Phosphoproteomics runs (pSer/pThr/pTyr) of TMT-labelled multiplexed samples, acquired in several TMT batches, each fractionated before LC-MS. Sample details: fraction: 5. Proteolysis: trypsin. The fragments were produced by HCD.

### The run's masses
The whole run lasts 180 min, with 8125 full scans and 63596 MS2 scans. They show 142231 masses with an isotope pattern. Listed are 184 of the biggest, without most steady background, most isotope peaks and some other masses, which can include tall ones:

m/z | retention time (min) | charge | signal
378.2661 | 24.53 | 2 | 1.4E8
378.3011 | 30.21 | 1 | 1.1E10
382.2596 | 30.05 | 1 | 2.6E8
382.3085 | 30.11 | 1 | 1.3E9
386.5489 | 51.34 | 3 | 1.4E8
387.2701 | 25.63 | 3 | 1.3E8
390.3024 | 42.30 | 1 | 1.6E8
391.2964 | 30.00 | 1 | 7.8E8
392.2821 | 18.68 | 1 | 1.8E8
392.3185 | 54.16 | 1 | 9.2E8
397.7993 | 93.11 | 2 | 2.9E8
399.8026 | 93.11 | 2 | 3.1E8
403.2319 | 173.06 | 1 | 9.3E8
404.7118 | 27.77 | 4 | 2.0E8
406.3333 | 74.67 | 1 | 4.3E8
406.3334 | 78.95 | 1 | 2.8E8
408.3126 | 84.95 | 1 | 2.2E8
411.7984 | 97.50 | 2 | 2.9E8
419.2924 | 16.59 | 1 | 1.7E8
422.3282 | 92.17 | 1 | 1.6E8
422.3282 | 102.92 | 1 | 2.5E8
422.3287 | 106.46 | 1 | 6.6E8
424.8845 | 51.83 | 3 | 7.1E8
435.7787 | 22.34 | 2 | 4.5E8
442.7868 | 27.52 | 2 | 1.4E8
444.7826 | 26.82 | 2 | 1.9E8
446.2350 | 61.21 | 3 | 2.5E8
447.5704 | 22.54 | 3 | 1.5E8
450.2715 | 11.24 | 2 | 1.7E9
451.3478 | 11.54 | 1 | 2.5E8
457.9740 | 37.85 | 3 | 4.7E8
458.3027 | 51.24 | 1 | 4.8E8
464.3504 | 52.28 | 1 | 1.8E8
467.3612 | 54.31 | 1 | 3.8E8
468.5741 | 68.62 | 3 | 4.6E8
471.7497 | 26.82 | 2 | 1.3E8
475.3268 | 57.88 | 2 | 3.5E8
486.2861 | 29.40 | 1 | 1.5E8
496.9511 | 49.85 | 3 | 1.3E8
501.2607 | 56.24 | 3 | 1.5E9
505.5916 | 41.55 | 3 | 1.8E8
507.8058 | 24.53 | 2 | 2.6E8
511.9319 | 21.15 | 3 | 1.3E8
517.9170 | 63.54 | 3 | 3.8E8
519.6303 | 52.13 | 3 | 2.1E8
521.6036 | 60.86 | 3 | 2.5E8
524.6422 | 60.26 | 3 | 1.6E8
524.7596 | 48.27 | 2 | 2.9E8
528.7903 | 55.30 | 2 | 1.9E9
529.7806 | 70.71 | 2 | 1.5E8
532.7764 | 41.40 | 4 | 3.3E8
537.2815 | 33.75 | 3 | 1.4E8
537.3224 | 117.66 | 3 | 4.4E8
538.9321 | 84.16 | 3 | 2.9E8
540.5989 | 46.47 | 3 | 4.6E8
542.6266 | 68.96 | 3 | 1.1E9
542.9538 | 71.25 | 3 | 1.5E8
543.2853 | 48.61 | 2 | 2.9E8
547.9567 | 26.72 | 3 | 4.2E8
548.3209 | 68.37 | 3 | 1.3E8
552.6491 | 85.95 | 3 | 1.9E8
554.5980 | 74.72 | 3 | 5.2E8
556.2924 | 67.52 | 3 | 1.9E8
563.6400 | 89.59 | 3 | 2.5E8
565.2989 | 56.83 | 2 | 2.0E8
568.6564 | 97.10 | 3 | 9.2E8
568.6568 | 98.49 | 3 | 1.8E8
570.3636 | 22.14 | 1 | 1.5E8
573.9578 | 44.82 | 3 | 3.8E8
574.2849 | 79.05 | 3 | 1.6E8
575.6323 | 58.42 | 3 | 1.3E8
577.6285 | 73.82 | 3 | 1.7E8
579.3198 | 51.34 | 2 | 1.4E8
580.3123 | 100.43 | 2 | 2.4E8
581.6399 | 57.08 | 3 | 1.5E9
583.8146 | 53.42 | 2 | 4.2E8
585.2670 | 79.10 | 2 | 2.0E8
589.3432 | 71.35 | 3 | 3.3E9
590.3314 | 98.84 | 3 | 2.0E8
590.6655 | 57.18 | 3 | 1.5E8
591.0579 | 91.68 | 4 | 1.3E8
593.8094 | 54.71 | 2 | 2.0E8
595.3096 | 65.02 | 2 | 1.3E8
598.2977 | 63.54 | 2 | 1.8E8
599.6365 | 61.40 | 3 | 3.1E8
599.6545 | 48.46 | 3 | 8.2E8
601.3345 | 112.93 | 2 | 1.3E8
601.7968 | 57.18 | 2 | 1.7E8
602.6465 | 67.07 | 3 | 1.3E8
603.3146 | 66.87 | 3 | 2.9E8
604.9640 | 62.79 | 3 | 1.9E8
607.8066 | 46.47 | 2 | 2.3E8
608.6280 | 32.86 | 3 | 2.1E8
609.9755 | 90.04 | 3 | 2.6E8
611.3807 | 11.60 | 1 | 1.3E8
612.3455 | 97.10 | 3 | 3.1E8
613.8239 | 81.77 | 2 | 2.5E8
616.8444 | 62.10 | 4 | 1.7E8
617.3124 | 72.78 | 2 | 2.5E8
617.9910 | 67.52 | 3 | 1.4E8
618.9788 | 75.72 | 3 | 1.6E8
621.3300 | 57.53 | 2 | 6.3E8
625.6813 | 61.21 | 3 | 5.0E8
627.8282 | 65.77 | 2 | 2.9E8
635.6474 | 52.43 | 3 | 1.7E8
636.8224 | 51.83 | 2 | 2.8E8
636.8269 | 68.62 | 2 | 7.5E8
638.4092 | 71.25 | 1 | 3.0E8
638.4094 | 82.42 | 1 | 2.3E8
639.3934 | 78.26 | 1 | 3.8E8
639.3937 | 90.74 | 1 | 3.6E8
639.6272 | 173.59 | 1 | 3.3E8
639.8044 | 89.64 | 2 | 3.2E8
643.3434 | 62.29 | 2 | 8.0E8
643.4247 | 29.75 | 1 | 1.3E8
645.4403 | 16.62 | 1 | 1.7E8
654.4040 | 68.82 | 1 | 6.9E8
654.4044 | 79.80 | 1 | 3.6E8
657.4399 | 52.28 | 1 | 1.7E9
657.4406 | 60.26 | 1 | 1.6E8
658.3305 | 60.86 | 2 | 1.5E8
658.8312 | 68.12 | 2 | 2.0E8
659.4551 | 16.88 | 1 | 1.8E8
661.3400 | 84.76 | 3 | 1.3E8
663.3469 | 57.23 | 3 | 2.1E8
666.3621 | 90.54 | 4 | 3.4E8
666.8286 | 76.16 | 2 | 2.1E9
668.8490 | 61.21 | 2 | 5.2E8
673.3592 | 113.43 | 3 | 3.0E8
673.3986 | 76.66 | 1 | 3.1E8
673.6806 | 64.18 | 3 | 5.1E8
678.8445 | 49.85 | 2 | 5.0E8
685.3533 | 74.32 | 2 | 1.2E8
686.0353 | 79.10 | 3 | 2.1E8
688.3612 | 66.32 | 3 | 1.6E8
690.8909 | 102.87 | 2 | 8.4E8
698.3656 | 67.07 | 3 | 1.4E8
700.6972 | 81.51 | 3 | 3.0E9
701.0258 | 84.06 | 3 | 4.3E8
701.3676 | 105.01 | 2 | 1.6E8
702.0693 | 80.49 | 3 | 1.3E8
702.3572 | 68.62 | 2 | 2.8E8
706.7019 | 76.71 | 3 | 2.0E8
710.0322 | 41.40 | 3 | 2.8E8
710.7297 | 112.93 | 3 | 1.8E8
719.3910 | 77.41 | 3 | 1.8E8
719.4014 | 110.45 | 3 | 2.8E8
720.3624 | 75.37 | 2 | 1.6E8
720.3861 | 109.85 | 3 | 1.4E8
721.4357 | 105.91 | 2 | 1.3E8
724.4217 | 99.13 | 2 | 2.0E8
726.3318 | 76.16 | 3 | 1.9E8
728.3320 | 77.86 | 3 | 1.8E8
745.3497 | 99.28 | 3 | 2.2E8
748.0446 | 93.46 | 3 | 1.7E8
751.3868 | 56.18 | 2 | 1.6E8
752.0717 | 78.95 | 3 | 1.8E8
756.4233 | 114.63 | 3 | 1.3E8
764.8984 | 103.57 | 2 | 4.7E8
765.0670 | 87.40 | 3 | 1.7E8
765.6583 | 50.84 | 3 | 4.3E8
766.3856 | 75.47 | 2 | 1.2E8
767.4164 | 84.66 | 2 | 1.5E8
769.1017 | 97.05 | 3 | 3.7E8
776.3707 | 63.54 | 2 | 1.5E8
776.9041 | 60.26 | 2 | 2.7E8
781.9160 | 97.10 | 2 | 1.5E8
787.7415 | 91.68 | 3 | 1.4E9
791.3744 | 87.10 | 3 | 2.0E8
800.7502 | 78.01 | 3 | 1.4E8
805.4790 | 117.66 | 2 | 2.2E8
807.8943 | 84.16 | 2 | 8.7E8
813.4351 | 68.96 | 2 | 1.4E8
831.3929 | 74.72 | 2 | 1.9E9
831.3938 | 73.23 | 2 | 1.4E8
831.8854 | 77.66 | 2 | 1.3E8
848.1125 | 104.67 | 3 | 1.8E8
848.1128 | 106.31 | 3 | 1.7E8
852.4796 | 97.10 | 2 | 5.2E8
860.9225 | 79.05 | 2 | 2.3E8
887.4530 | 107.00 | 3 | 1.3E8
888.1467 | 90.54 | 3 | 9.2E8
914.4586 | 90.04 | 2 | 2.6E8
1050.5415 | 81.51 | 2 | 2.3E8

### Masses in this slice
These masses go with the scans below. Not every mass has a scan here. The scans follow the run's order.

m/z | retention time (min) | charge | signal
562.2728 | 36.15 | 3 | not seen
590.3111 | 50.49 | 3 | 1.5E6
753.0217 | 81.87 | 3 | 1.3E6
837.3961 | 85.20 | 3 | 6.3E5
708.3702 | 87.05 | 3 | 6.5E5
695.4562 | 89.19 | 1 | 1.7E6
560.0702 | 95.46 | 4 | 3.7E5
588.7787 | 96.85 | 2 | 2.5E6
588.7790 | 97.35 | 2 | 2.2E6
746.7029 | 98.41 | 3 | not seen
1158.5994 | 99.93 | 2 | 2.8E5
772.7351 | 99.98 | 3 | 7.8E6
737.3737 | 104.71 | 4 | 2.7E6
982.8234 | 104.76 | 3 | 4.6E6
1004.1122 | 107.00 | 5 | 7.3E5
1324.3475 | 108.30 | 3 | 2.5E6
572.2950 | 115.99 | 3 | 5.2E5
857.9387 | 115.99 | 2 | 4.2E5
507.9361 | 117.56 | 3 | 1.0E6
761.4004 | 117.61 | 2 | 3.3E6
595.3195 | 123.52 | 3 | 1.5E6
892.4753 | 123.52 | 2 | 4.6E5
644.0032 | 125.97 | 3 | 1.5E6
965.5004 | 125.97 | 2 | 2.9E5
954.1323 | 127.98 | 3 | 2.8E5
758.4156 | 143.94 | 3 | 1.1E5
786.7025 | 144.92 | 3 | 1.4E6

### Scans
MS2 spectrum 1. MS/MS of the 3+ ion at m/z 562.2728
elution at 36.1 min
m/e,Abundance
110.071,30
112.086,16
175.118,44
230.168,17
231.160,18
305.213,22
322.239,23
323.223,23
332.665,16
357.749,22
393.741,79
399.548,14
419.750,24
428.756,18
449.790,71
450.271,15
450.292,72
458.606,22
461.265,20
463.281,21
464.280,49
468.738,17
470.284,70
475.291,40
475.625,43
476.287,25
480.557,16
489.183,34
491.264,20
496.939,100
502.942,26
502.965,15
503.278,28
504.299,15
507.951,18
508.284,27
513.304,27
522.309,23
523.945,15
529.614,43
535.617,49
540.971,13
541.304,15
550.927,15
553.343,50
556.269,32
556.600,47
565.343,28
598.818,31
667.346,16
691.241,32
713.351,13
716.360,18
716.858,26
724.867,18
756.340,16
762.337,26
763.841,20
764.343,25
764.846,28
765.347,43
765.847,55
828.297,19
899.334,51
Ion assignments:
mz,ion
175.12,y1 +R
489.18,y3 +Y[Phospho]A
691.24,y5 +SD
828.30,y6 +H
899.33,y7 +A
231.16,b1(2+) +[TMTpro]-R
393.74,b4(2+) +LPD
541.30,b7(2+) +AHS
598.82,b8(2+) +D
529.61,precursor-H3PO4(3+)
556.27,precursor-H2O(3+)
556.60,precursor-NH3(3+)
110.07,imm(H)
112.09,imm(R-NH3)
305.21,whole tag
Rank 1: [TMTpro]-RLPDAHSDY[Phospho]AR
Confidence: 0.99

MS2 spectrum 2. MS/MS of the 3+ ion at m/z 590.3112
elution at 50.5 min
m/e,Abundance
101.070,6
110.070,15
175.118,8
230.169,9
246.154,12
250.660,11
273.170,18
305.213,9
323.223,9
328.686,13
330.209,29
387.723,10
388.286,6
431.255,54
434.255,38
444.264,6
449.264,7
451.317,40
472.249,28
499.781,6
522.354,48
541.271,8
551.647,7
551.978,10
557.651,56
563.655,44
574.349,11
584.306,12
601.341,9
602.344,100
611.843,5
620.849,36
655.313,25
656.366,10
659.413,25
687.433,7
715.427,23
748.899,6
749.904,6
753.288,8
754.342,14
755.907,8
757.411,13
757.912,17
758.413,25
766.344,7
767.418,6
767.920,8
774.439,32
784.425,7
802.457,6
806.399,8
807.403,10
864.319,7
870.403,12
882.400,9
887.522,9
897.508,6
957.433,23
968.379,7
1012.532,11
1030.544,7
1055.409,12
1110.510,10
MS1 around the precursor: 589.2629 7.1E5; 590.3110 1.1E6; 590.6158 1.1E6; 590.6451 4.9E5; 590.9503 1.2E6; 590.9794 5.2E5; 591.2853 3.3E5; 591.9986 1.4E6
Ion assignments:
mz,ion
451.32,y1 +K[TMTpro]
522.35,y2 +A
659.41,y3 +H
330.21,y3(2+)
774.44,y4 +D
387.72,y4(2+)
887.52,y5 +I
444.26,y5(2+)
620.85,y8(2+) +PQQ
754.34,b4
882.40,b5 +Q
1110.51,b7 +ID
757.41,y4-NH3
499.78,y6-NH3(2+)
611.84,y8-H2O(2+)
431.26,b2-H3PO4
656.37,b4-H3PO4
784.43,b5-H3PO4
897.51,b6-H3PO4
1012.53,b7-H3PO4
557.65,precursor-H3PO4(3+)
584.31,precursor-H2O(3+)
101.07,imm(Q)
110.07,imm(H)
305.21,whole tag
Rank 1: [TMTpro]-GS[Phospho]PQQIDHAK[TMTpro]
Confidence: 0.95

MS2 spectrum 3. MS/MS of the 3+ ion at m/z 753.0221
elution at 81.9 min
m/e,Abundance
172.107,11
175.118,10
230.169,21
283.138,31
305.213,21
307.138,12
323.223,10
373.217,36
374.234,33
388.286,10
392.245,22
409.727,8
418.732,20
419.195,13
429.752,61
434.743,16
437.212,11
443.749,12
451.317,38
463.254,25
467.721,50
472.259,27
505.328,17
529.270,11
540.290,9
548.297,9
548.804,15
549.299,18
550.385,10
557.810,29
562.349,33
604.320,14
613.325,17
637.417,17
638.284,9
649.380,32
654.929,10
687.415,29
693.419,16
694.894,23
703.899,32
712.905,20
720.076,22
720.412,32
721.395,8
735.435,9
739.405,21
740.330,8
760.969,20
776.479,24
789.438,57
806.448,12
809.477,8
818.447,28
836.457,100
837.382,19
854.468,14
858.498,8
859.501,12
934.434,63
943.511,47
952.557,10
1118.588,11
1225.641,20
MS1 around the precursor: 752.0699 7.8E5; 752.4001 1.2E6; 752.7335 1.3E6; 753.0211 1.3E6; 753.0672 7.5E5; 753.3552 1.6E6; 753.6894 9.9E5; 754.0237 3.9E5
Ion assignments:
mz,ion
175.12,y1 +R
373.22,y3 +PT
740.33,y6 +LSS[Phospho]
837.38,y7 +P
419.20,y7(2+)
934.43,y8 +P
467.72,y8(2+)
392.25,b1 +[TMTpro]-S
505.33,b2 +I
562.35,b3 +G
649.38,b4 +S
720.41,b5 +A
529.27,y5-H3PO4
739.41,y7-H3PO4
836.46,y8-H3PO4
418.73,y8-H3PO4(2+)
1118.59,y11-H3PO4
789.44,b6-H3PO4
943.51,b8-H3PO4
1225.64,b11-H3PO4
283.14,PGQ internal
437.21,PGPGQ internal
305.21,whole tag
Rank 1: [TMTpro]-SIGSAS[Phospho]PGPGQPPLSS[Phospho]PTR
Confidence: 0.85
Other contenders: [TMTpro]-SIGSAS[Phospho]PGPGQPPLS[Phospho]SPTR - 0.10

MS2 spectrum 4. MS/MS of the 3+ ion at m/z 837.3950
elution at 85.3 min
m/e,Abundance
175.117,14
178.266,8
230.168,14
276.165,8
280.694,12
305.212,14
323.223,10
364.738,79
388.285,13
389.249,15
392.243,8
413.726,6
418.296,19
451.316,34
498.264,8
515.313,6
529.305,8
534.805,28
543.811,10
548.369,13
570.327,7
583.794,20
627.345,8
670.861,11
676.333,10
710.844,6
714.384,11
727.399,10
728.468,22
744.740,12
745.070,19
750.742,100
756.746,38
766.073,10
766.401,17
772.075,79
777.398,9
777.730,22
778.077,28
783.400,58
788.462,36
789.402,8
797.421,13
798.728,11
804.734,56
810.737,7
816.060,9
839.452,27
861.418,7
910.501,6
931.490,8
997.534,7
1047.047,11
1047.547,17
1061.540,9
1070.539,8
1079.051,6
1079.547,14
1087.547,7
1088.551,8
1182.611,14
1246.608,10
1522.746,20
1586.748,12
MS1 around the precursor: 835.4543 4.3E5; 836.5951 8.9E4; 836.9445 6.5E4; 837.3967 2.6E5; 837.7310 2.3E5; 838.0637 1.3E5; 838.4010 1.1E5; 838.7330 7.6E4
Ion assignments:
mz,ion
175.12,y1 +R
276.17,y2 +T
389.25,y3 +L
280.69,b2(2+) +[TMTpro]-VR
413.73,b4(2+) +VS[Phospho]
583.79,b7(2+) +PQD
676.33,b9(2+) +AN
529.31,y5-H3PO4
714.38,y7-H3PO4
861.42,y8-H3PO4
1061.54,y10-H3PO4
1246.61,y12-H3PO4
1586.75,y15-H3PO4
728.47,b4-H3PO4
364.74,b4-H3PO4(2+)
534.81,b7-H3PO4(2+)
570.33,b8-H3PO4(2+)
627.35,b9-H3PO4(2+)
670.86,b10-H3PO4(2+)
710.84,b10-H2O(2+)
727.40,b11-H3PO4(2+)
804.73,precursor-H3PO4(3+)
816.06,precursor-CH4SO(3+)
305.21,whole tag
Rank 1: [TMTpro]-VRVS[Phospho]PQDANSLM[Oxidation]ANGT[Phospho]LTR
Confidence: 0.98

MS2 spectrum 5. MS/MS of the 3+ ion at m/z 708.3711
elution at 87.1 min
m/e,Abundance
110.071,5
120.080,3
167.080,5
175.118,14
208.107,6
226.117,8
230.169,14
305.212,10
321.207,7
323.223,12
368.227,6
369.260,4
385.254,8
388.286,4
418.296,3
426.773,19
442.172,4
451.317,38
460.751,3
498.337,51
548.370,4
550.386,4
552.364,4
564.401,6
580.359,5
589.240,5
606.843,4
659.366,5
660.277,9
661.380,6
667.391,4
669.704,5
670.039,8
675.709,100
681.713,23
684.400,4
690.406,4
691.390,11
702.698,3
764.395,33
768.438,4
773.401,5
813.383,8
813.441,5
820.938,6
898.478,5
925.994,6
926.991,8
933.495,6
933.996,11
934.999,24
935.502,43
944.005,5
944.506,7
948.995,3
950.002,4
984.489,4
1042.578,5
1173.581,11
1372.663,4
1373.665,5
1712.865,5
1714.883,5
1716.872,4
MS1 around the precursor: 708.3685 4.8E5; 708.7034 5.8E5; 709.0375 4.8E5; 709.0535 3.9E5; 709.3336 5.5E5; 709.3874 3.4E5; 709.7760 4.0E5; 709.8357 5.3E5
Ion assignments:
mz,ion
175.12,y1 +R
385.25,y3 +PI
498.34,y4 +L
684.40,y6 +AD
813.44,y7 +E
369.26,b1(2+) +[TMTpro]-K[TMTpro]
426.77,b2(2+) +D
813.38,b8(2+)
368.23,y3-NH3
1173.58,y10-H3PO4
606.84,b5-H3PO4(2+)
764.40,b8-H3PO4(2+)
820.94,b9-H3PO4(2+)
675.71,precursor-H3PO4(3+)
702.70,precursor-NH3(3+)
305.21,whole tag
Rank 1: [TMTpro]-K[TMTpro]DYQS[Phospho]EADLPIR
Confidence: 0.98

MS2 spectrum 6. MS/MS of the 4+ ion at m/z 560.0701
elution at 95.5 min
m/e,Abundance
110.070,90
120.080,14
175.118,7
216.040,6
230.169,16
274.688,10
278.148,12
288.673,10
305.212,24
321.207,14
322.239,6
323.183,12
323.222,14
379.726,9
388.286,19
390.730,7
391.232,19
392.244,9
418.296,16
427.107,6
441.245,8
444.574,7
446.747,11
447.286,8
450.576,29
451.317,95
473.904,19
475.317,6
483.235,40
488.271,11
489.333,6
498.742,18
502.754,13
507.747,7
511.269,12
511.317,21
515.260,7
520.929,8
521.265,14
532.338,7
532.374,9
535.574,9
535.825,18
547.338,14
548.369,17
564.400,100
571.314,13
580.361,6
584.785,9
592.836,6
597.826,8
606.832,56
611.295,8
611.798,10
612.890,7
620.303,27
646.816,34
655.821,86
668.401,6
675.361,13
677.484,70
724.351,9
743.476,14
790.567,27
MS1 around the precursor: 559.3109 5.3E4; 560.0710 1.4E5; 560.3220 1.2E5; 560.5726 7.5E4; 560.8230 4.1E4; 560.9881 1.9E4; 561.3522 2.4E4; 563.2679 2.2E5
Ion assignments:
mz,ion
451.32,y1 +K[TMTpro]
564.40,y2 +I
677.48,y3 +I
790.57,y4 +L
288.67,b2(2+) +[TMTpro]-RD
507.75,b6(2+)
584.79,b8(2+) +PG
620.30,b9(2+) +A
655.82,b10(2+) +A
724.35,b11(2+) +H
483.24,b11(3+)
520.93,b12(3+) +L
323.18,b3-H3PO4(2+)
379.73,b4-H3PO4(2+)
498.74,b6-H2O(2+)
571.31,b9-H3PO4(2+)
611.30,b9-H2O(2+)
606.83,b10-H3PO4(2+)
646.82,b10-H2O(2+)
675.36,b11-H3PO4(2+)
535.57,precursor-H3PO4(4+)
110.07,imm(H)
305.21,whole tag
521.27,b12(3+)+i
535.83,precursor-H3PO4(4+)+i
611.80,b9-H2O(2+)+i
Rank 1: [TMTpro]-RDS[Phospho]LGTPGAAHLIIK[TMTpro]
Confidence: 0.95

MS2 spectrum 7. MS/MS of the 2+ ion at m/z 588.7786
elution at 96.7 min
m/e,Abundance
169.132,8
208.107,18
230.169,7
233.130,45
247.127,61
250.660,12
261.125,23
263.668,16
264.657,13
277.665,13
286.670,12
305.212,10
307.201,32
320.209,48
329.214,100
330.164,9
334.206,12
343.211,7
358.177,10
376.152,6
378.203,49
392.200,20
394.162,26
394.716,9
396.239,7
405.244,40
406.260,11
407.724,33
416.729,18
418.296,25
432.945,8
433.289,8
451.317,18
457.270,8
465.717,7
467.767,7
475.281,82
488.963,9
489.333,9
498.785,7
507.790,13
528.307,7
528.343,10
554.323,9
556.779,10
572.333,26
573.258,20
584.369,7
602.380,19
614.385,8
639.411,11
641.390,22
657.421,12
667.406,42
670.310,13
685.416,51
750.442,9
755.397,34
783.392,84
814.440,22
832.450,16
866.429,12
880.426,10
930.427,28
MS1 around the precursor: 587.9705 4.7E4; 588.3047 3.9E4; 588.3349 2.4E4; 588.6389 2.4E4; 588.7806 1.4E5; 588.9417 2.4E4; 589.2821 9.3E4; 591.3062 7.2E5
Ion assignments:
mz,ion
247.13,y2 +LD
394.16,y3 +M[Oxidation]
406.26,b1 +[TMTpro]-T
573.26,b2 +S[Phospho]
670.31,b3 +P
783.39,b4 +L
930.43,b5 +M[Oxidation]
330.16,y3-CH4SO
376.15,y3-H2O
475.28,b2-H3PO4
572.33,b3-H3PO4
685.42,b4-H3PO4
832.45,b5-H3PO4
866.43,b5-CH4SO
755.40,a4
556.78,precursor-CH4SO(2+)
358.18,PLM[Oxidation] internal
305.21,whole tag
Rank 1: [TMTpro]-TS[Phospho]PLM[Oxidation]LD
Confidence: 0.99

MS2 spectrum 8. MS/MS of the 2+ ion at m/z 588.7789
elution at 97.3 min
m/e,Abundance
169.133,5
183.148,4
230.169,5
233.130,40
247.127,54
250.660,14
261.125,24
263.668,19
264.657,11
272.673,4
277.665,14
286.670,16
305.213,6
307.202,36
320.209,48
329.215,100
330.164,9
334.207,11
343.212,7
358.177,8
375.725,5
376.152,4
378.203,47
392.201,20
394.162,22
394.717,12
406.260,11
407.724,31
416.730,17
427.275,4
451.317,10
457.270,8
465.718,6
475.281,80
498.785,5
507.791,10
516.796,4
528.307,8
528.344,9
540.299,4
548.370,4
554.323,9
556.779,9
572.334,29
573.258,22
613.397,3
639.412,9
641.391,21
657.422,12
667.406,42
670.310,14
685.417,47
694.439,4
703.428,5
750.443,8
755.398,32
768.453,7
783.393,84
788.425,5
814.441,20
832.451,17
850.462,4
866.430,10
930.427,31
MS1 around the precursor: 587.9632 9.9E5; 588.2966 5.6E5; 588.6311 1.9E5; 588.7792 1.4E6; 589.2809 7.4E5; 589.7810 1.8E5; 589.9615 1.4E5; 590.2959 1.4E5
The same precursor as scan 7. Shared peaks include that scan's b1, b2, b3, b4, b5, y2 and y3.
Ion assignments:
mz,ion
247.13,y2 +LD
394.16,y3 +M[Oxidation]
406.26,b1 +[TMTpro]-T
573.26,b2 +S[Phospho]
670.31,b3 +P
783.39,b4 +L
930.43,b5 +M[Oxidation]
330.16,y3-CH4SO
376.15,y3-H2O
540.30,y5-CH4SO
475.28,b2-H3PO4
572.33,b3-H3PO4
685.42,b4-H3PO4
832.45,b5-H3PO4
866.43,b5-CH4SO
755.40,a4
556.78,precursor-CH4SO(2+)
358.18,PLM[Oxidation] internal
305.21,whole tag
Rank 1: [TMTpro]-TS[Phospho]PLM[Oxidation]LD
Confidence: 0.99

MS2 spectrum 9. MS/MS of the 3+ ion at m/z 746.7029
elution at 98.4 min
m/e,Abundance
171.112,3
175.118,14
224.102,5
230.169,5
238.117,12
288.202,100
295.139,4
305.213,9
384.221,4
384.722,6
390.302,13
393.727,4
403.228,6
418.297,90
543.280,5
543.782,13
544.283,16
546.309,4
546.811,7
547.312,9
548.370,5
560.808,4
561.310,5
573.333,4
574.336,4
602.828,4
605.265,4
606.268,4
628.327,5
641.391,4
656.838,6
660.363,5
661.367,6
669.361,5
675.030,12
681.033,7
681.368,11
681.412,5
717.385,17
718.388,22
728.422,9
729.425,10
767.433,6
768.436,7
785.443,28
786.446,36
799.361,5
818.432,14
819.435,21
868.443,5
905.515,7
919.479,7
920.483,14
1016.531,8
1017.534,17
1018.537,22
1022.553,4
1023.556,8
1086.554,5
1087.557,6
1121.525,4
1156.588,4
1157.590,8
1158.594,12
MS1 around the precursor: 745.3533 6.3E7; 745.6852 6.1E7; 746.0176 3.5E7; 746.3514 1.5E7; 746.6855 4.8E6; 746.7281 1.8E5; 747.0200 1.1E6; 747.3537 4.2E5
Ion assignments:
mz,ion
175.12,y1 +R
288.20,y2 +I
403.23,y3 +D
573.33,y5 +AV
729.43,y6 +R
786.45,y7 +G
393.73,y7(2+)
546.31,y10(2+) +PAH
768.44,y7-H2O
384.72,y7-H2O(2+)
905.52,y8-H2O
305.21,whole tag
Rank 1: [TMTpro]-PAAT[Phospho]AALS[Phospho]PAHGRAVDIR
Confidence: 0.35
Other contenders: none of these - 0.65

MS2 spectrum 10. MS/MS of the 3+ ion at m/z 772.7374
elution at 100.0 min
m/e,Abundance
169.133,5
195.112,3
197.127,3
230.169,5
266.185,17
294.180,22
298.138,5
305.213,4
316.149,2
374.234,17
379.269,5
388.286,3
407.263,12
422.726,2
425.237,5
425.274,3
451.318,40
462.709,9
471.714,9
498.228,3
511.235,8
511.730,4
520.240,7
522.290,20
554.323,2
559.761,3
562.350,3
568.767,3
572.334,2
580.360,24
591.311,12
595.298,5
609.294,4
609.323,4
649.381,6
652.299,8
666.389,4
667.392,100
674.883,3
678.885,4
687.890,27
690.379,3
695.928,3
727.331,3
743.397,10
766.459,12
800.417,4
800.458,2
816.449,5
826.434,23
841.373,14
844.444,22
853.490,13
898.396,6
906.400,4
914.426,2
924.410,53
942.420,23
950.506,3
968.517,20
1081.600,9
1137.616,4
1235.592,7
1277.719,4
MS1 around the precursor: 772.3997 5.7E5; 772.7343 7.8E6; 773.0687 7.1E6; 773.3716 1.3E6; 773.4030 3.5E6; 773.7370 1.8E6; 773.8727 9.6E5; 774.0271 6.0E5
Ion assignments:
mz,ion
451.32,y1 +K[TMTpro]
580.36,y2 +E
667.39,y3 +S
766.46,y4 +V
853.49,y5 +S
968.52,y6 +D
1081.60,y7 +I
1277.72,y9 +PV
687.89,y10(2+) +P
727.33,b4
841.37,b5 +N
942.42,b6 +T
1235.59,b9 +PPV
562.35,y2-H2O
649.38,y3-H2O
950.51,y6-H2O
678.89,y10-H2O(2+)
572.33,b3-H3PO4
652.30,b3-H2O
743.40,b5-H3PO4
844.44,b6-H3PO4
924.41,b6-H2O
1137.62,b9-H3PO4
914.43,a6
169.13,PV-CO internal
195.11,PP internal
197.13,PV internal
294.18,PPV internal
298.14,IDS-H2O internal
316.15,IDS internal
407.26,PPVI internal
425.24,PVID internal
522.29,PPVID internal
609.32,PPVIDS internal
305.21,whole tag
Rank 1: [TMTpro]-S[Phospho]PTGNTPPVIDSVSEK[TMTpro]
Confidence: 0.98

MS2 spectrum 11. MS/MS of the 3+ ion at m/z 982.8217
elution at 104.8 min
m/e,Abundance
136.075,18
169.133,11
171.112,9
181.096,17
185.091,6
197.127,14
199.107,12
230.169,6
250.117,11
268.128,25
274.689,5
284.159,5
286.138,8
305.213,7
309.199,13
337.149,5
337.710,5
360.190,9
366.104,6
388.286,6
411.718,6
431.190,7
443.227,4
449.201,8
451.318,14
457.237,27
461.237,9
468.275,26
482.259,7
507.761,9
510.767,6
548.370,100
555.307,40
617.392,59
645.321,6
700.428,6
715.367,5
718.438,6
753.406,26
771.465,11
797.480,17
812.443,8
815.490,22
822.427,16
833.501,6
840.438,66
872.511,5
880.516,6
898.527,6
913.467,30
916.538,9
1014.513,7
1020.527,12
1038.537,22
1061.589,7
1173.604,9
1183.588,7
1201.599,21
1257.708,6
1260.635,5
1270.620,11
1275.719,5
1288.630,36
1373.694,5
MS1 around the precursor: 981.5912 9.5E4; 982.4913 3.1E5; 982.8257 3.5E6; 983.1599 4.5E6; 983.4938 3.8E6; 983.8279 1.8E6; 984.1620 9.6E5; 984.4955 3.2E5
Ion assignments:
mz,ion
451.32,y1 +K[TMTpro]
548.37,y2 +P
274.69,y2(2+)
715.37,y3 +S[Phospho]
913.47,y5 +PT
457.24,y5(2+)
1014.51,y6 +T
507.76,y6(2+)
1373.69,y9 +PVY
468.28,b1 +[TMTpro]-Y
555.31,b2 +S
753.41,b4 +PT
840.44,b5 +S
1038.54,b7 +PT
1201.60,b8 +Y
1288.63,b9 +S
617.39,y3-H3PO4
309.20,y3-H3PO4(2+)
718.44,y4-H3PO4
815.49,y5-H3PO4
916.54,y6-H3PO4
1275.72,y9-H3PO4
822.43,b5-H2O
1020.53,b7-H2O
1183.59,b8-H2O
1270.62,b9-H2O
812.44,a5
1173.60,a8
1260.64,a9
169.13,PV-CO internal
171.11,PT-CO internal
181.10,PT-H2O internal
185.09,SP internal
197.13,PV internal
199.11,PT internal
268.13,SPT-H2O internal
284.16,SPV internal
286.14,SPT internal
360.19,PVY internal
366.10,PTS[Phospho] internal
449.20,SPTY internal
461.24,PVYT internal
482.26,PTSPV internal
645.32,PTSPVY internal
136.08,imm(Y)
305.21,whole tag
Rank 1: [TMTpro]-YSPTSPTYSPTSPVYTPTS[Phospho]PK[TMTpro]
Confidence: 0.99

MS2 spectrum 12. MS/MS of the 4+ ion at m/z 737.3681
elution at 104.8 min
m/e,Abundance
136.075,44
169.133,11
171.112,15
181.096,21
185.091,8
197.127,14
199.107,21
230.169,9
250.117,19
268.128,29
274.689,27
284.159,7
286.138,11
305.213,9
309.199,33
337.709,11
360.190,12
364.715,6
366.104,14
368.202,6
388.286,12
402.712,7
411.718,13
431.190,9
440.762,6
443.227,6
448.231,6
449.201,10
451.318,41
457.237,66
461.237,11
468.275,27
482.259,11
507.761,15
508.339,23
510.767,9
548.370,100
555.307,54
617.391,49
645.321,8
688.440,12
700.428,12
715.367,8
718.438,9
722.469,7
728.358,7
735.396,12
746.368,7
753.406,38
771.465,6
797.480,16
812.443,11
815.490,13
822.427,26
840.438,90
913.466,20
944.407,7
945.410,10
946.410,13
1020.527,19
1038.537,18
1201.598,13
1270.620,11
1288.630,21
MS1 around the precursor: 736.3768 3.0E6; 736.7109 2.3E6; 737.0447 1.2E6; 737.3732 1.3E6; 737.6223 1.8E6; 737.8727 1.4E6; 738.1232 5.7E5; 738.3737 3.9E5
The same neutral mass as scan 11, at another charge and at about the same time. The peaks in common include scan 11's b9, y1, y2, y2(2+), y3, y5, y5(2+) and y6(2+).
Ion assignments:
mz,ion
451.32,y1 +K[TMTpro]
548.37,y2 +P
274.69,y2(2+)
715.37,y3 +S[Phospho]
913.47,y5 +PT
457.24,y5(2+)
507.76,y6(2+) +T
468.28,b1 +[TMTpro]-Y
555.31,b2 +S
753.41,b4 +PT
840.44,b5 +S
1038.54,b7 +PT
1201.60,b8 +Y
1288.63,b9 +S
617.39,y3-H3PO4
309.20,y3-H3PO4(2+)
718.44,y4-H3PO4
815.49,y5-H3PO4
448.23,y5-H2O(2+)
735.40,b4-H2O
822.43,b5-H2O
1020.53,b7-H2O
1270.62,b9-H2O
812.44,a5
169.13,PV-CO internal
171.11,PT-CO internal
181.10,PT-H2O internal
185.09,SP internal
197.13,PV internal
199.11,PT internal
268.13,SPT-H2O internal
284.16,SPV internal
286.14,SPT internal
360.19,PVY internal
366.10,PTS[Phospho] internal
449.20,SPTY internal
461.24,PVYT internal
482.26,PTSPV internal
645.32,PTSPVY internal
136.08,imm(Y)
305.21,whole tag
Rank 1: [TMTpro]-YSPTSPTYSPTSPVYTPTS[Phospho]PK[TMTpro]
Confidence: 0.99

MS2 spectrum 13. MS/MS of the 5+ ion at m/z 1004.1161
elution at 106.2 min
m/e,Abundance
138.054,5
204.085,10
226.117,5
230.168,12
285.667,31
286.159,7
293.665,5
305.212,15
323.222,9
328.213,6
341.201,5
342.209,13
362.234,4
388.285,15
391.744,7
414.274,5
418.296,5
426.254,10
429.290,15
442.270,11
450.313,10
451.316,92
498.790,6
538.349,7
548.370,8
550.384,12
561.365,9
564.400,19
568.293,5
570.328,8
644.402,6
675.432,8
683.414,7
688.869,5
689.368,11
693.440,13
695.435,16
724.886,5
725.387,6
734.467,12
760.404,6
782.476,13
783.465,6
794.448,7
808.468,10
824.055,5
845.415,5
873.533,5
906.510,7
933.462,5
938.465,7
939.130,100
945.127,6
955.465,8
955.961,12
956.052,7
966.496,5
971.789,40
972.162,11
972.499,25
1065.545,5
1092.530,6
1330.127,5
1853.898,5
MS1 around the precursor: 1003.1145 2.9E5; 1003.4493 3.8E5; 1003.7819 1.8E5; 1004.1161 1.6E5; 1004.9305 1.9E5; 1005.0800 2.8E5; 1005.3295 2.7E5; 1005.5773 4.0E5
Ion assignments:
mz,ion
451.32,y1 +K[TMTpro]
550.38,y2 +V
442.27,b1 +[TMTpro]-H
570.33,b2 +Q
285.67,b2(2+)
683.41,b3 +L
342.21,b3(2+)
498.79,b6(2+) +LEA
760.40,b11(2+)
414.27,a1
305.21,whole tag
Rank 1: [TMTpro]-HQLLEADISAHEDRLK[TMTpro]DLN[Deamidated]SQADSLMTSSAFDTSQVK[TMTpro] with an M+2 precursor
Confidence: 0.30
Other contenders: [TMTpro]-HQLLEADISAHEDRLK[TMTpro]DLNSQADSLMTSSAFDTSQVK[TMTpro] with an M+3 precursor - 0.10; [TMTpro]-HQLLEADISAHEDRLK[TMTpro]DLNSQADSLMTSSAFDTSQ[Deamidated]VK[TMTpro] with an M+2 precursor - 0.10; [TMTpro]-HQLLEADISAHEDRLK[TMTpro]DLNSQ[Deamidated]ADSLMTSSAFDTSQVK[TMTpro] with an M+2 precursor - 0.10; none of these - 0.40

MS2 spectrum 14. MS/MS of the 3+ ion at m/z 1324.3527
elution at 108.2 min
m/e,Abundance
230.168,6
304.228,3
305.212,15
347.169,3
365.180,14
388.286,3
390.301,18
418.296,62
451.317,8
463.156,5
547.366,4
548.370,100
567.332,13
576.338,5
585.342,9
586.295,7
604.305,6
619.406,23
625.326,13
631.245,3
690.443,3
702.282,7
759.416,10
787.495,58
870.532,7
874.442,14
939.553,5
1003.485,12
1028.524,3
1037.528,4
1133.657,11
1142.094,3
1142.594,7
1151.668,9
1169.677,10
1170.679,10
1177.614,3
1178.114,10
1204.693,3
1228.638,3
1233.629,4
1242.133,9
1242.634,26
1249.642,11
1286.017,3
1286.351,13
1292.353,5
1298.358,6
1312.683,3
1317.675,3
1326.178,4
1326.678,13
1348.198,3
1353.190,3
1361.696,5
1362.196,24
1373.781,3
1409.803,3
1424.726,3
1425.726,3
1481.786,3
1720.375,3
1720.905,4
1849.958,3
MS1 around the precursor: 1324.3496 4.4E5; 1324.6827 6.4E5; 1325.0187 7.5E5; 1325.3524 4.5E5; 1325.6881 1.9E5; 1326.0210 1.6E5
Ion assignments:
mz,ion
451.32,y1 +K[TMTpro]
548.37,y2 +P
619.41,y3 +A
690.44,y4 +A
787.50,y5 +P
1249.64,y9
625.33,y9(2+)
418.30,b1 +[TMTpro]-L
759.42,b4 +PED
874.44,b5 +D
1003.49,b6 +E
1424.73,b10
1142.09,b20(2+)
1177.61,b21(2+) +A
1242.13,b22(2+) +E
1326.18,b24(2+) +PA
1361.70,b25(2+) +A
870.53,y6-H3PO4
1037.53,y7-H2O
1151.67,y9-H3PO4
576.34,y9-H3PO4(2+)
1233.63,b22-NH3(2+)
1317.68,b24-NH3(2+)
1353.19,b25-NH3(2+)
390.30,a1
463.16,PPST[Phospho] internal
631.25,PPST[Phospho]PA internal
305.21,whole tag
1142.59,b20(2+)+i
1425.73,b10+i
Rank 1: [TMTpro]-LPEDDEPPARPPAPAGASPLAEPAAPPST[Phospho]PAAPK[TMTpro]
Confidence: 0.80
Other contenders: [TMTpro]-LPEDDEPPARPPAPAGASPLAEPAAPPS[Phospho]TPAAPK[TMTpro] - 0.10

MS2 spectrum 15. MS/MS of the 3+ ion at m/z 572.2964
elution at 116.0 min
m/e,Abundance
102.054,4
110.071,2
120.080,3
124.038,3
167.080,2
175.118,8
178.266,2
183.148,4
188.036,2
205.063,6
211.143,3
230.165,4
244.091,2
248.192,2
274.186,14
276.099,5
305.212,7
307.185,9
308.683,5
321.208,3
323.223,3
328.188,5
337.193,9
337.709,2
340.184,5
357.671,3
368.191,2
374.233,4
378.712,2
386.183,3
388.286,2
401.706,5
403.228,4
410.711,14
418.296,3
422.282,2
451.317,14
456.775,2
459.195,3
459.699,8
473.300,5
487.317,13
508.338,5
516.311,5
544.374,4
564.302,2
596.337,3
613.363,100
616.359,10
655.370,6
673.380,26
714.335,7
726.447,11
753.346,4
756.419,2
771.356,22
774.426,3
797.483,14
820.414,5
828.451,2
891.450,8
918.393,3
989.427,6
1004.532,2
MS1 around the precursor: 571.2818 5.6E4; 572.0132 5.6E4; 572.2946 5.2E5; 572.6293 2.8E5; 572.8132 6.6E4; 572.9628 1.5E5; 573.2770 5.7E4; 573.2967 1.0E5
Ion assignments:
mz,ion
175.12,y1 +R
274.19,y2 +V
403.23,y3 +E
516.31,y4 +L
613.36,y5 +P
307.19,y5(2+)
726.45,y6 +L
797.48,y7 +A
714.34,b6
357.67,b6(2+)
771.36,b7 +G
386.18,b7(2+)
918.39,b8 +M[Oxidation]
459.70,b8(2+)
989.43,b9 +A
596.34,y5-NH3
753.35,b7-H2O
183.15,LP-CO internal
205.06,GM[Oxidation] internal
211.14,LP internal
276.10,GM[Oxidation]A internal
340.18,PLE internal
102.05,imm(E)
Rank 1: [Acetyl]-ADRSLEGM[Oxidation]ALPLEVR
Confidence: 0.99

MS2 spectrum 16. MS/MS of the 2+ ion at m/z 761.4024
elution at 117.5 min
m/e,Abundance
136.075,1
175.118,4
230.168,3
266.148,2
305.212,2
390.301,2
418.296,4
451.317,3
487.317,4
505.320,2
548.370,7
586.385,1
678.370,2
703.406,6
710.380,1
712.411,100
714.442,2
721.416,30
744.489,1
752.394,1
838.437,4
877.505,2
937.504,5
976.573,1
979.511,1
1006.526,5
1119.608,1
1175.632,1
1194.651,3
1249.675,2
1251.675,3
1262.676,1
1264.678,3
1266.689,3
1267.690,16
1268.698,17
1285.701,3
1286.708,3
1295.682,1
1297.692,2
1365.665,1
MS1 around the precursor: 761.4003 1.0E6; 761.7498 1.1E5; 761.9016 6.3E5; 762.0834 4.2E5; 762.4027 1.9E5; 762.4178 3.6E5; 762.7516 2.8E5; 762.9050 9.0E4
Ion assignments:
mz,ion
175.12,y1 +R
710.38,y6
838.44,y8 +GA
937.50,y9 +V
418.30,b1 +[TMTpro]-L
1006.53,y10-H3PO4
487.32,b2-H3PO4
586.39,b3-H3PO4
714.44,b5-H3PO4
877.51,b6-H3PO4
976.57,b7-H3PO4
390.30,a1
712.41,precursor-H3PO4(2+)
752.39,precursor-H2O(2+)
136.08,imm(Y)
305.21,whole tag
Rank 1: [TMTpro]-LS[Phospho]VGAYVSSVR
Confidence: 0.99

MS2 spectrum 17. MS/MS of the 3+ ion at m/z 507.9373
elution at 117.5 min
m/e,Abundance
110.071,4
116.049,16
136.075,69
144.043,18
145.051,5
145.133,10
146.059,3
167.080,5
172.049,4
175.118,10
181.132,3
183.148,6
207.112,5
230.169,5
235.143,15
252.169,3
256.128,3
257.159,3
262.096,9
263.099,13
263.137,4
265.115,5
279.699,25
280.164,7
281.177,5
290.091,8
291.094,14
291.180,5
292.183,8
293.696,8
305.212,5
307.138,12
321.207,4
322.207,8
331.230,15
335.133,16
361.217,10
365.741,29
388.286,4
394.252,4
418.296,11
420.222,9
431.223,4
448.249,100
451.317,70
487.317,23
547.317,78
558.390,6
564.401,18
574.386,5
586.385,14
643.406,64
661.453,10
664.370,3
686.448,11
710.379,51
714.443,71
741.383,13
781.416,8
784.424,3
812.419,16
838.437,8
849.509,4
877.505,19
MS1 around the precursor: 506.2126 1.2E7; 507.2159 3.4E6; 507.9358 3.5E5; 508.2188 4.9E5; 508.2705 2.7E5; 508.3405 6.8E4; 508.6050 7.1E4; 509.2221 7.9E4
The same neutral mass as scan 16, at another charge and at about the same time. The peaks in common include that scan's b1, y1, y6 and y8.
Ion assignments:
mz,ion
175.12,y1 +R
361.22,y3 +SV
448.25,y4 +S
547.32,y5 +V
710.38,y6 +Y
781.42,y7 +A
838.44,y8 +G
418.30,b1 +[TMTpro]-L
741.38,b4 +S[Phospho]VG
812.42,b5 +A
257.16,y2-NH3
431.22,y4-NH3
487.32,b2-H3PO4
586.39,b3-H3PO4
643.41,b4-H3PO4
714.44,b5-H3PO4
877.51,b6-H3PO4
784.42,a5
235.14,YV-CO internal
263.14,YV internal
136.08,imm(Y)
305.21,whole tag
Rank 1: [TMTpro]-LS[Phospho]VGAYVSSVR
Confidence: 0.99

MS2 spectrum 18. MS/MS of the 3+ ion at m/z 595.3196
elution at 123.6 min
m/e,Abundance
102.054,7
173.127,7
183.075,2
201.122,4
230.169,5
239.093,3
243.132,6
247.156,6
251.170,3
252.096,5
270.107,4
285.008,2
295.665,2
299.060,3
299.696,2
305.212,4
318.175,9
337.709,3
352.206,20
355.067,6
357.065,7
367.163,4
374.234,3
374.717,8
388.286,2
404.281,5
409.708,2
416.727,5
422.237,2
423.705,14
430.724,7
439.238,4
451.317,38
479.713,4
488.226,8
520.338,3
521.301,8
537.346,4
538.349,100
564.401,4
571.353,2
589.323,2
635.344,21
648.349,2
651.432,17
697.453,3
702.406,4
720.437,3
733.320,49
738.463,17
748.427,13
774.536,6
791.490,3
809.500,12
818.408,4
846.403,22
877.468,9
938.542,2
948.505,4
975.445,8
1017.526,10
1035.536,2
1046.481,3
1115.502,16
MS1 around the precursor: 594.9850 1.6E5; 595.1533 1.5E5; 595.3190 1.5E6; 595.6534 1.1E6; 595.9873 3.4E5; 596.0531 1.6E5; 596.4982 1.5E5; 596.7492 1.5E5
Ion assignments:
mz,ion
451.32,y1 +K[TMTpro]
538.35,y2 +S
651.43,y3 +L
738.46,y4 +S
809.50,y5 +A
938.54,y6 +E
733.32,b3 +[TMTpro]-S[Phospho]FN
846.40,b4 +L
975.45,b5 +E
1046.48,b6 +A
520.34,y2-H2O
791.49,y5-H2O
521.30,b2-H3PO4
635.34,b3-H3PO4
748.43,b4-H3PO4
877.47,b5-H3PO4
948.51,b6-H3PO4
1035.54,b7-H3PO4
1115.50,b7-H2O
818.41,a4
173.13,SL-CO internal
201.12,SL internal
243.13,LE internal
102.05,imm(E)
305.21,whole tag
Rank 1: [TMTpro]-S[Phospho]FNLEASLSK[TMTpro]
Confidence: 0.99

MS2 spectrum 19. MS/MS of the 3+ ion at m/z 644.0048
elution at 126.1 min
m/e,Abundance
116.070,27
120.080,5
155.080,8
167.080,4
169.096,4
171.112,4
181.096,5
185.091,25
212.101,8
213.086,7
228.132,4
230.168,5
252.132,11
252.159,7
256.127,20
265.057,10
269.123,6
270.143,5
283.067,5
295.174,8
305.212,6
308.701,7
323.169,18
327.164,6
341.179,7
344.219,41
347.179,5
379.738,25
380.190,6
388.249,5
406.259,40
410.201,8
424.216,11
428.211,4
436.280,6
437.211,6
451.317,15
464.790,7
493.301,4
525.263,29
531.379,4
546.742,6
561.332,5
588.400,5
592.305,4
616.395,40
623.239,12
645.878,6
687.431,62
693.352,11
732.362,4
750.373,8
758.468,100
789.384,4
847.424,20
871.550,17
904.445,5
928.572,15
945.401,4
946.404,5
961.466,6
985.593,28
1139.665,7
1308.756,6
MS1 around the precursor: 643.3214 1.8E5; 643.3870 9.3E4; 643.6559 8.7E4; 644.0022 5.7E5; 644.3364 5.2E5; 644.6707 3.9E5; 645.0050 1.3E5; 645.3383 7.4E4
Ion assignments:
mz,ion
116.07,y1 +P
283.07,y2 +S[Phospho]
623.24,y6
945.40,y10
406.26,b1 +[TMTpro]-T
616.40,b3 +PL
687.43,b4 +A
758.47,b5 +A
871.55,b6 +L
928.57,b7 +G
985.59,b8 +G
1139.67,b10 +PG
185.09,y2-H3PO4
265.06,y2-H2O
256.13,y3-H3PO4
327.16,y4-H3PO4
428.21,y5-H3PO4
525.26,y6-H3PO4
693.35,y8-H3PO4
750.37,y9-H3PO4
847.42,y10-H3PO4
904.45,y11-H3PO4
961.47,y12-H3PO4
588.40,a3
155.08,GP internal
169.10,PA internal
171.11,LG internal
212.10,GGP internal
228.13,LGG internal
252.13,PGP internal
269.12,GGPG internal
270.14,APT internal
323.17,PGPA internal
341.18,APTA internal
305.21,whole tag
946.40,y10+i
Rank 1: [TMTpro]-TPLAALGGPGPAPTAAS[Phospho]P
Confidence: 0.95

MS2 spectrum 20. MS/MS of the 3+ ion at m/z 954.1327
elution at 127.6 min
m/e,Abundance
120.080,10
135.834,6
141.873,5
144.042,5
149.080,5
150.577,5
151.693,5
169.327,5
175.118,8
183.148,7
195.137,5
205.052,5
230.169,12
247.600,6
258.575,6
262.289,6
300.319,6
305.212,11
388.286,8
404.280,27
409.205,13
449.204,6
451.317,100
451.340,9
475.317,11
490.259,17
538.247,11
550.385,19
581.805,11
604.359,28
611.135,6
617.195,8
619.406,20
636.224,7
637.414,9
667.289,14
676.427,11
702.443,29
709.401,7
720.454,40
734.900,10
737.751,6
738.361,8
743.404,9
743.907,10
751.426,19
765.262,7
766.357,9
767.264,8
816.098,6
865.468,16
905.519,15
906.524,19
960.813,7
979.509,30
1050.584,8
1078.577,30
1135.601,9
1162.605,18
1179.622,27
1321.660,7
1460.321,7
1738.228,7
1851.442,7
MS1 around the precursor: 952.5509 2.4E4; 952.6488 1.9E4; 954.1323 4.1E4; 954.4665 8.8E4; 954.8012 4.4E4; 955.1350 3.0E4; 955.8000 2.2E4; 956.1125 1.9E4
Ion assignments:
mz,ion
451.32,y1 +K[TMTpro]
550.39,y2 +V
404.28,b1 +[TMTpro]-V
475.32,b2 +A
604.36,b3 +E
751.43,b4 +F
865.47,b5 +N
979.51,b6 +N
1078.58,b7 +V
1179.62,b8 +T
619.41,y3-H3PO4
720.45,y4-H3PO4
1162.61,b8-NH3
1050.58,a7
636.22,PLS[Phospho]EE internal
765.26,PLS[Phospho]EEE internal
120.08,imm(F)
305.21,whole tag
Rank 1: [TMTpro]-VAEFNNVTPLS[Phospho]EEEVTS[Phospho]VK[TMTpro]
Confidence: 0.60
Other contenders: [TMTpro]-VAEFNNVTPLS[Phospho]EEEVT[Phospho]SVK[TMTpro] - 0.30

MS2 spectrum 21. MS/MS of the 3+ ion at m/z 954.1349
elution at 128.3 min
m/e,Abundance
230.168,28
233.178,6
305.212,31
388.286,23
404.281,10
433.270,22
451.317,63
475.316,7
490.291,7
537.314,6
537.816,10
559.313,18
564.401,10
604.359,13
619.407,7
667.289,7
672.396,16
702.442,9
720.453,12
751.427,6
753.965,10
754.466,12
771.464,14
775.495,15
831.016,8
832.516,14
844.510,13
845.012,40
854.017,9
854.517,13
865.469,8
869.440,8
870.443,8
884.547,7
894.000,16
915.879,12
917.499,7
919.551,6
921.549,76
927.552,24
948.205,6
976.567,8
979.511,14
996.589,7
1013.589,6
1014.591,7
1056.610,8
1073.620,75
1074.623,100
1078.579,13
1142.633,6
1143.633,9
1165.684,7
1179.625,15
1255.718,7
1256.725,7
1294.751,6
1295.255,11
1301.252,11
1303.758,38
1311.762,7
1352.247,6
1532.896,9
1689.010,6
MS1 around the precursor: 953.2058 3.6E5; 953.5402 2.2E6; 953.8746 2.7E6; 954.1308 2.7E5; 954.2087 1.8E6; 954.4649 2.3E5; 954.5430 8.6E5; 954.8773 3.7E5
Ion assignments:
mz,ion
451.32,y1 +K[TMTpro]
917.50,y5
404.28,b1 +[TMTpro]-V
475.32,b2 +A
604.36,b3 +E
751.43,b4 +F
865.47,b5 +N
979.51,b6 +N
1078.58,b7 +V
1179.63,b8 +T
619.41,y3-H3PO4
720.45,y4-H3PO4
305.21,whole tag
Rank 1: [TMTpro]-VAEFNNVTPLS[Phospho]EEEVTS[Phospho]VK[TMTpro]
Confidence: 0.80
Other contenders: [TMTpro]-VAEFNNVTPLS[Phospho]EEEVT[Phospho]SVK[TMTpro] - 0.10

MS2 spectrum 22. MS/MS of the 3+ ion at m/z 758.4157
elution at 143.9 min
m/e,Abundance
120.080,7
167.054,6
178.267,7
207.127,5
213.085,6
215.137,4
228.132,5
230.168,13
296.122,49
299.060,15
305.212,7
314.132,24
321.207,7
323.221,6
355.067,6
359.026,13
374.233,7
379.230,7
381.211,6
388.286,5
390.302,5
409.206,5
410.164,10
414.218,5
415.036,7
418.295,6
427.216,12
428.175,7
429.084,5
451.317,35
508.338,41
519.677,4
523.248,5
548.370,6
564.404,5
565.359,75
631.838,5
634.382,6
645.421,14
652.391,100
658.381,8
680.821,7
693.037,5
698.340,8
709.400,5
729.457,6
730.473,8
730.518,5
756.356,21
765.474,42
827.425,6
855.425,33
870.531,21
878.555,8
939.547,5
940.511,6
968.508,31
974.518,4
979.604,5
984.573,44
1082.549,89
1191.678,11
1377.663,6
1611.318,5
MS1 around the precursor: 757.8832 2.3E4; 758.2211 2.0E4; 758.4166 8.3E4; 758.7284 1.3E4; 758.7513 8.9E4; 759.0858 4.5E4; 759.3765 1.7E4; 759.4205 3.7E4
Ion assignments:
mz,ion
451.32,y1 +K[TMTpro]
508.34,y2 +G
565.36,y3 +G
652.39,y4 +S
765.47,y5 +I
878.56,y6 +I
979.60,y7 +T
1191.68,y9 +PD
756.36,b4
855.43,b5 +V
968.51,b6 +I
1082.55,b7 +N
634.38,y4-H2O
374.23,y5-H2O(2+)
658.38,b4-H3PO4
870.53,b6-H3PO4
984.57,b7-H3PO4
1377.66,b10-H2O
827.43,a5
940.51,a6
213.09,PD internal
215.14,TI internal
228.13,IN internal
296.12,PDT-H2O internal
314.13,PDT internal
427.22,PDTI internal
428.18,NPDT internal
305.21,whole tag
Rank 1: [TMTpro]-S[Phospho]LGNVINPDTIISGGK[TMTpro]
Confidence: 0.95

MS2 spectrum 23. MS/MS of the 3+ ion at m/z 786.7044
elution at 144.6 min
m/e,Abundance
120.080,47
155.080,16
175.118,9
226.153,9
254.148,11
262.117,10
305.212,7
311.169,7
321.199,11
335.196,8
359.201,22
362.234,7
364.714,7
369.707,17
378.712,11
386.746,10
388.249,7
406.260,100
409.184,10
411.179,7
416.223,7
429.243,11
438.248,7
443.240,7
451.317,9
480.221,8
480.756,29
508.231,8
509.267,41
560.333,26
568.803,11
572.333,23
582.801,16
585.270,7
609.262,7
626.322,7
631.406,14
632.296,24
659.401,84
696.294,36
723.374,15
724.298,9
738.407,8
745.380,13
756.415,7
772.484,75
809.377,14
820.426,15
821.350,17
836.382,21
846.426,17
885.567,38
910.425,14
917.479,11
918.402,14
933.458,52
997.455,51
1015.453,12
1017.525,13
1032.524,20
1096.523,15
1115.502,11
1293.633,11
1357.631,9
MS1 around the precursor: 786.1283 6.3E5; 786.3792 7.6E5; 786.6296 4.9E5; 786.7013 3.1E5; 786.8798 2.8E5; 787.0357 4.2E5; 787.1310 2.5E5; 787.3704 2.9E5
Ion assignments:
mz,ion
175.12,y1 +R
409.18,y3 +SM[Oxidation]
480.22,y4 +A
609.26,y5 +E
696.29,y6 +S
809.38,y7 +L
910.43,y8 +T
997.46,y9 +S
1096.52,y10 +V
1357.63,y13 +GGF
406.26,b1 +[TMTpro]-T
1115.50,b8
416.22,y4-CH4SO
632.30,y6-CH4SO
745.38,y7-CH4SO
846.43,y8-CH4SO
933.46,y9-CH4SO
1032.52,y10-CH4SO
1293.63,y13-CH4SO
572.33,b3-H3PO4
756.42,b5-H3PO4
836.38,b5-H2O
1017.53,b8-H3PO4
262.12,FGG internal
120.08,imm(F)
305.21,whole tag
Rank 1: [TMTpro]-TPS[Phospho]PSFGGFVSTLSEASM[Oxidation]R
Confidence: 0.98

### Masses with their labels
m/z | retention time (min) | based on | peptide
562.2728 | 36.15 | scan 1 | [TMTpro]-RLPDAHSDY[Phospho]AR
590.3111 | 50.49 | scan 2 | [TMTpro]-GS[Phospho]PQQIDHAK[TMTpro]
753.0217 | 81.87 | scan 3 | [TMTpro]-SIGSAS[Phospho]PGPGQPPLSS[Phospho]PTR (site uncertain)
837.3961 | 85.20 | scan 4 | [TMTpro]-VRVS[Phospho]PQDANSLM[Oxidation]ANGT[Phospho]LTR
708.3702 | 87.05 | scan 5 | [TMTpro]-K[TMTpro]DYQS[Phospho]EADLPIR
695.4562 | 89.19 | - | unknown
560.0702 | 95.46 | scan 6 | [TMTpro]-RDS[Phospho]LGTPGAAHLIIK[TMTpro]
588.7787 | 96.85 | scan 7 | [TMTpro]-TS[Phospho]PLM[Oxidation]LD
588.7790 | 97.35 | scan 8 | [TMTpro]-TS[Phospho]PLM[Oxidation]LD
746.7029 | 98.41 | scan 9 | [TMTpro]-PAAT[Phospho]AALS[Phospho]PAHGRAVDIR (only a guess)
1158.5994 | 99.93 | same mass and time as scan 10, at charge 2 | [TMTpro]-S[Phospho]PTGNTPPVIDSVSEK[TMTpro]
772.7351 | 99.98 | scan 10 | [TMTpro]-S[Phospho]PTGNTPPVIDSVSEK[TMTpro]
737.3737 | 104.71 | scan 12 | [TMTpro]-YSPTSPTYSPTSPVYTPTS[Phospho]PK[TMTpro]
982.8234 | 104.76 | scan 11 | [TMTpro]-YSPTSPTYSPTSPVYTPTS[Phospho]PK[TMTpro]
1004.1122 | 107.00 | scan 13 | [TMTpro]-HQLLEADISAHEDRLK[TMTpro]DLN[Deamidated]SQADSLMTSSAFDTSQVK[TMTpro] with an M+2 precursor (only a guess)
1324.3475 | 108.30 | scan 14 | [TMTpro]-LPEDDEPPARPPAPAGASPLAEPAAPPST[Phospho]PAAPK[TMTpro] (site uncertain)
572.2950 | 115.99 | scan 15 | [Acetyl]-ADRSLEGM[Oxidation]ALPLEVR
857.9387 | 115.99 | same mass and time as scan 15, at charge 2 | [Acetyl]-ADRSLEGM[Oxidation]ALPLEVR
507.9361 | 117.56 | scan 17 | [TMTpro]-LS[Phospho]VGAYVSSVR
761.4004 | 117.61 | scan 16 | [TMTpro]-LS[Phospho]VGAYVSSVR
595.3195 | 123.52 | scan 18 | [TMTpro]-S[Phospho]FNLEASLSK[TMTpro]
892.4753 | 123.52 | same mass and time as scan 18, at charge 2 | [TMTpro]-S[Phospho]FNLEASLSK[TMTpro]
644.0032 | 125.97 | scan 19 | [TMTpro]-TPLAALGGPGPAPTAAS[Phospho]P
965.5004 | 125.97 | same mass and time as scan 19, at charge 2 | [TMTpro]-TPLAALGGPGPAPTAAS[Phospho]P
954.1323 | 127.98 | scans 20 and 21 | [TMTpro]-VAEFNNVTPLS[Phospho]EEEVTS[Phospho]VK[TMTpro] (site uncertain)
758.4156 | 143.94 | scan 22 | [TMTpro]-S[Phospho]LGNVINPDTIISGGK[TMTpro]
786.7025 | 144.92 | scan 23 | [TMTpro]-TPS[Phospho]PSFGGFVSTLSEASM[Oxidation]R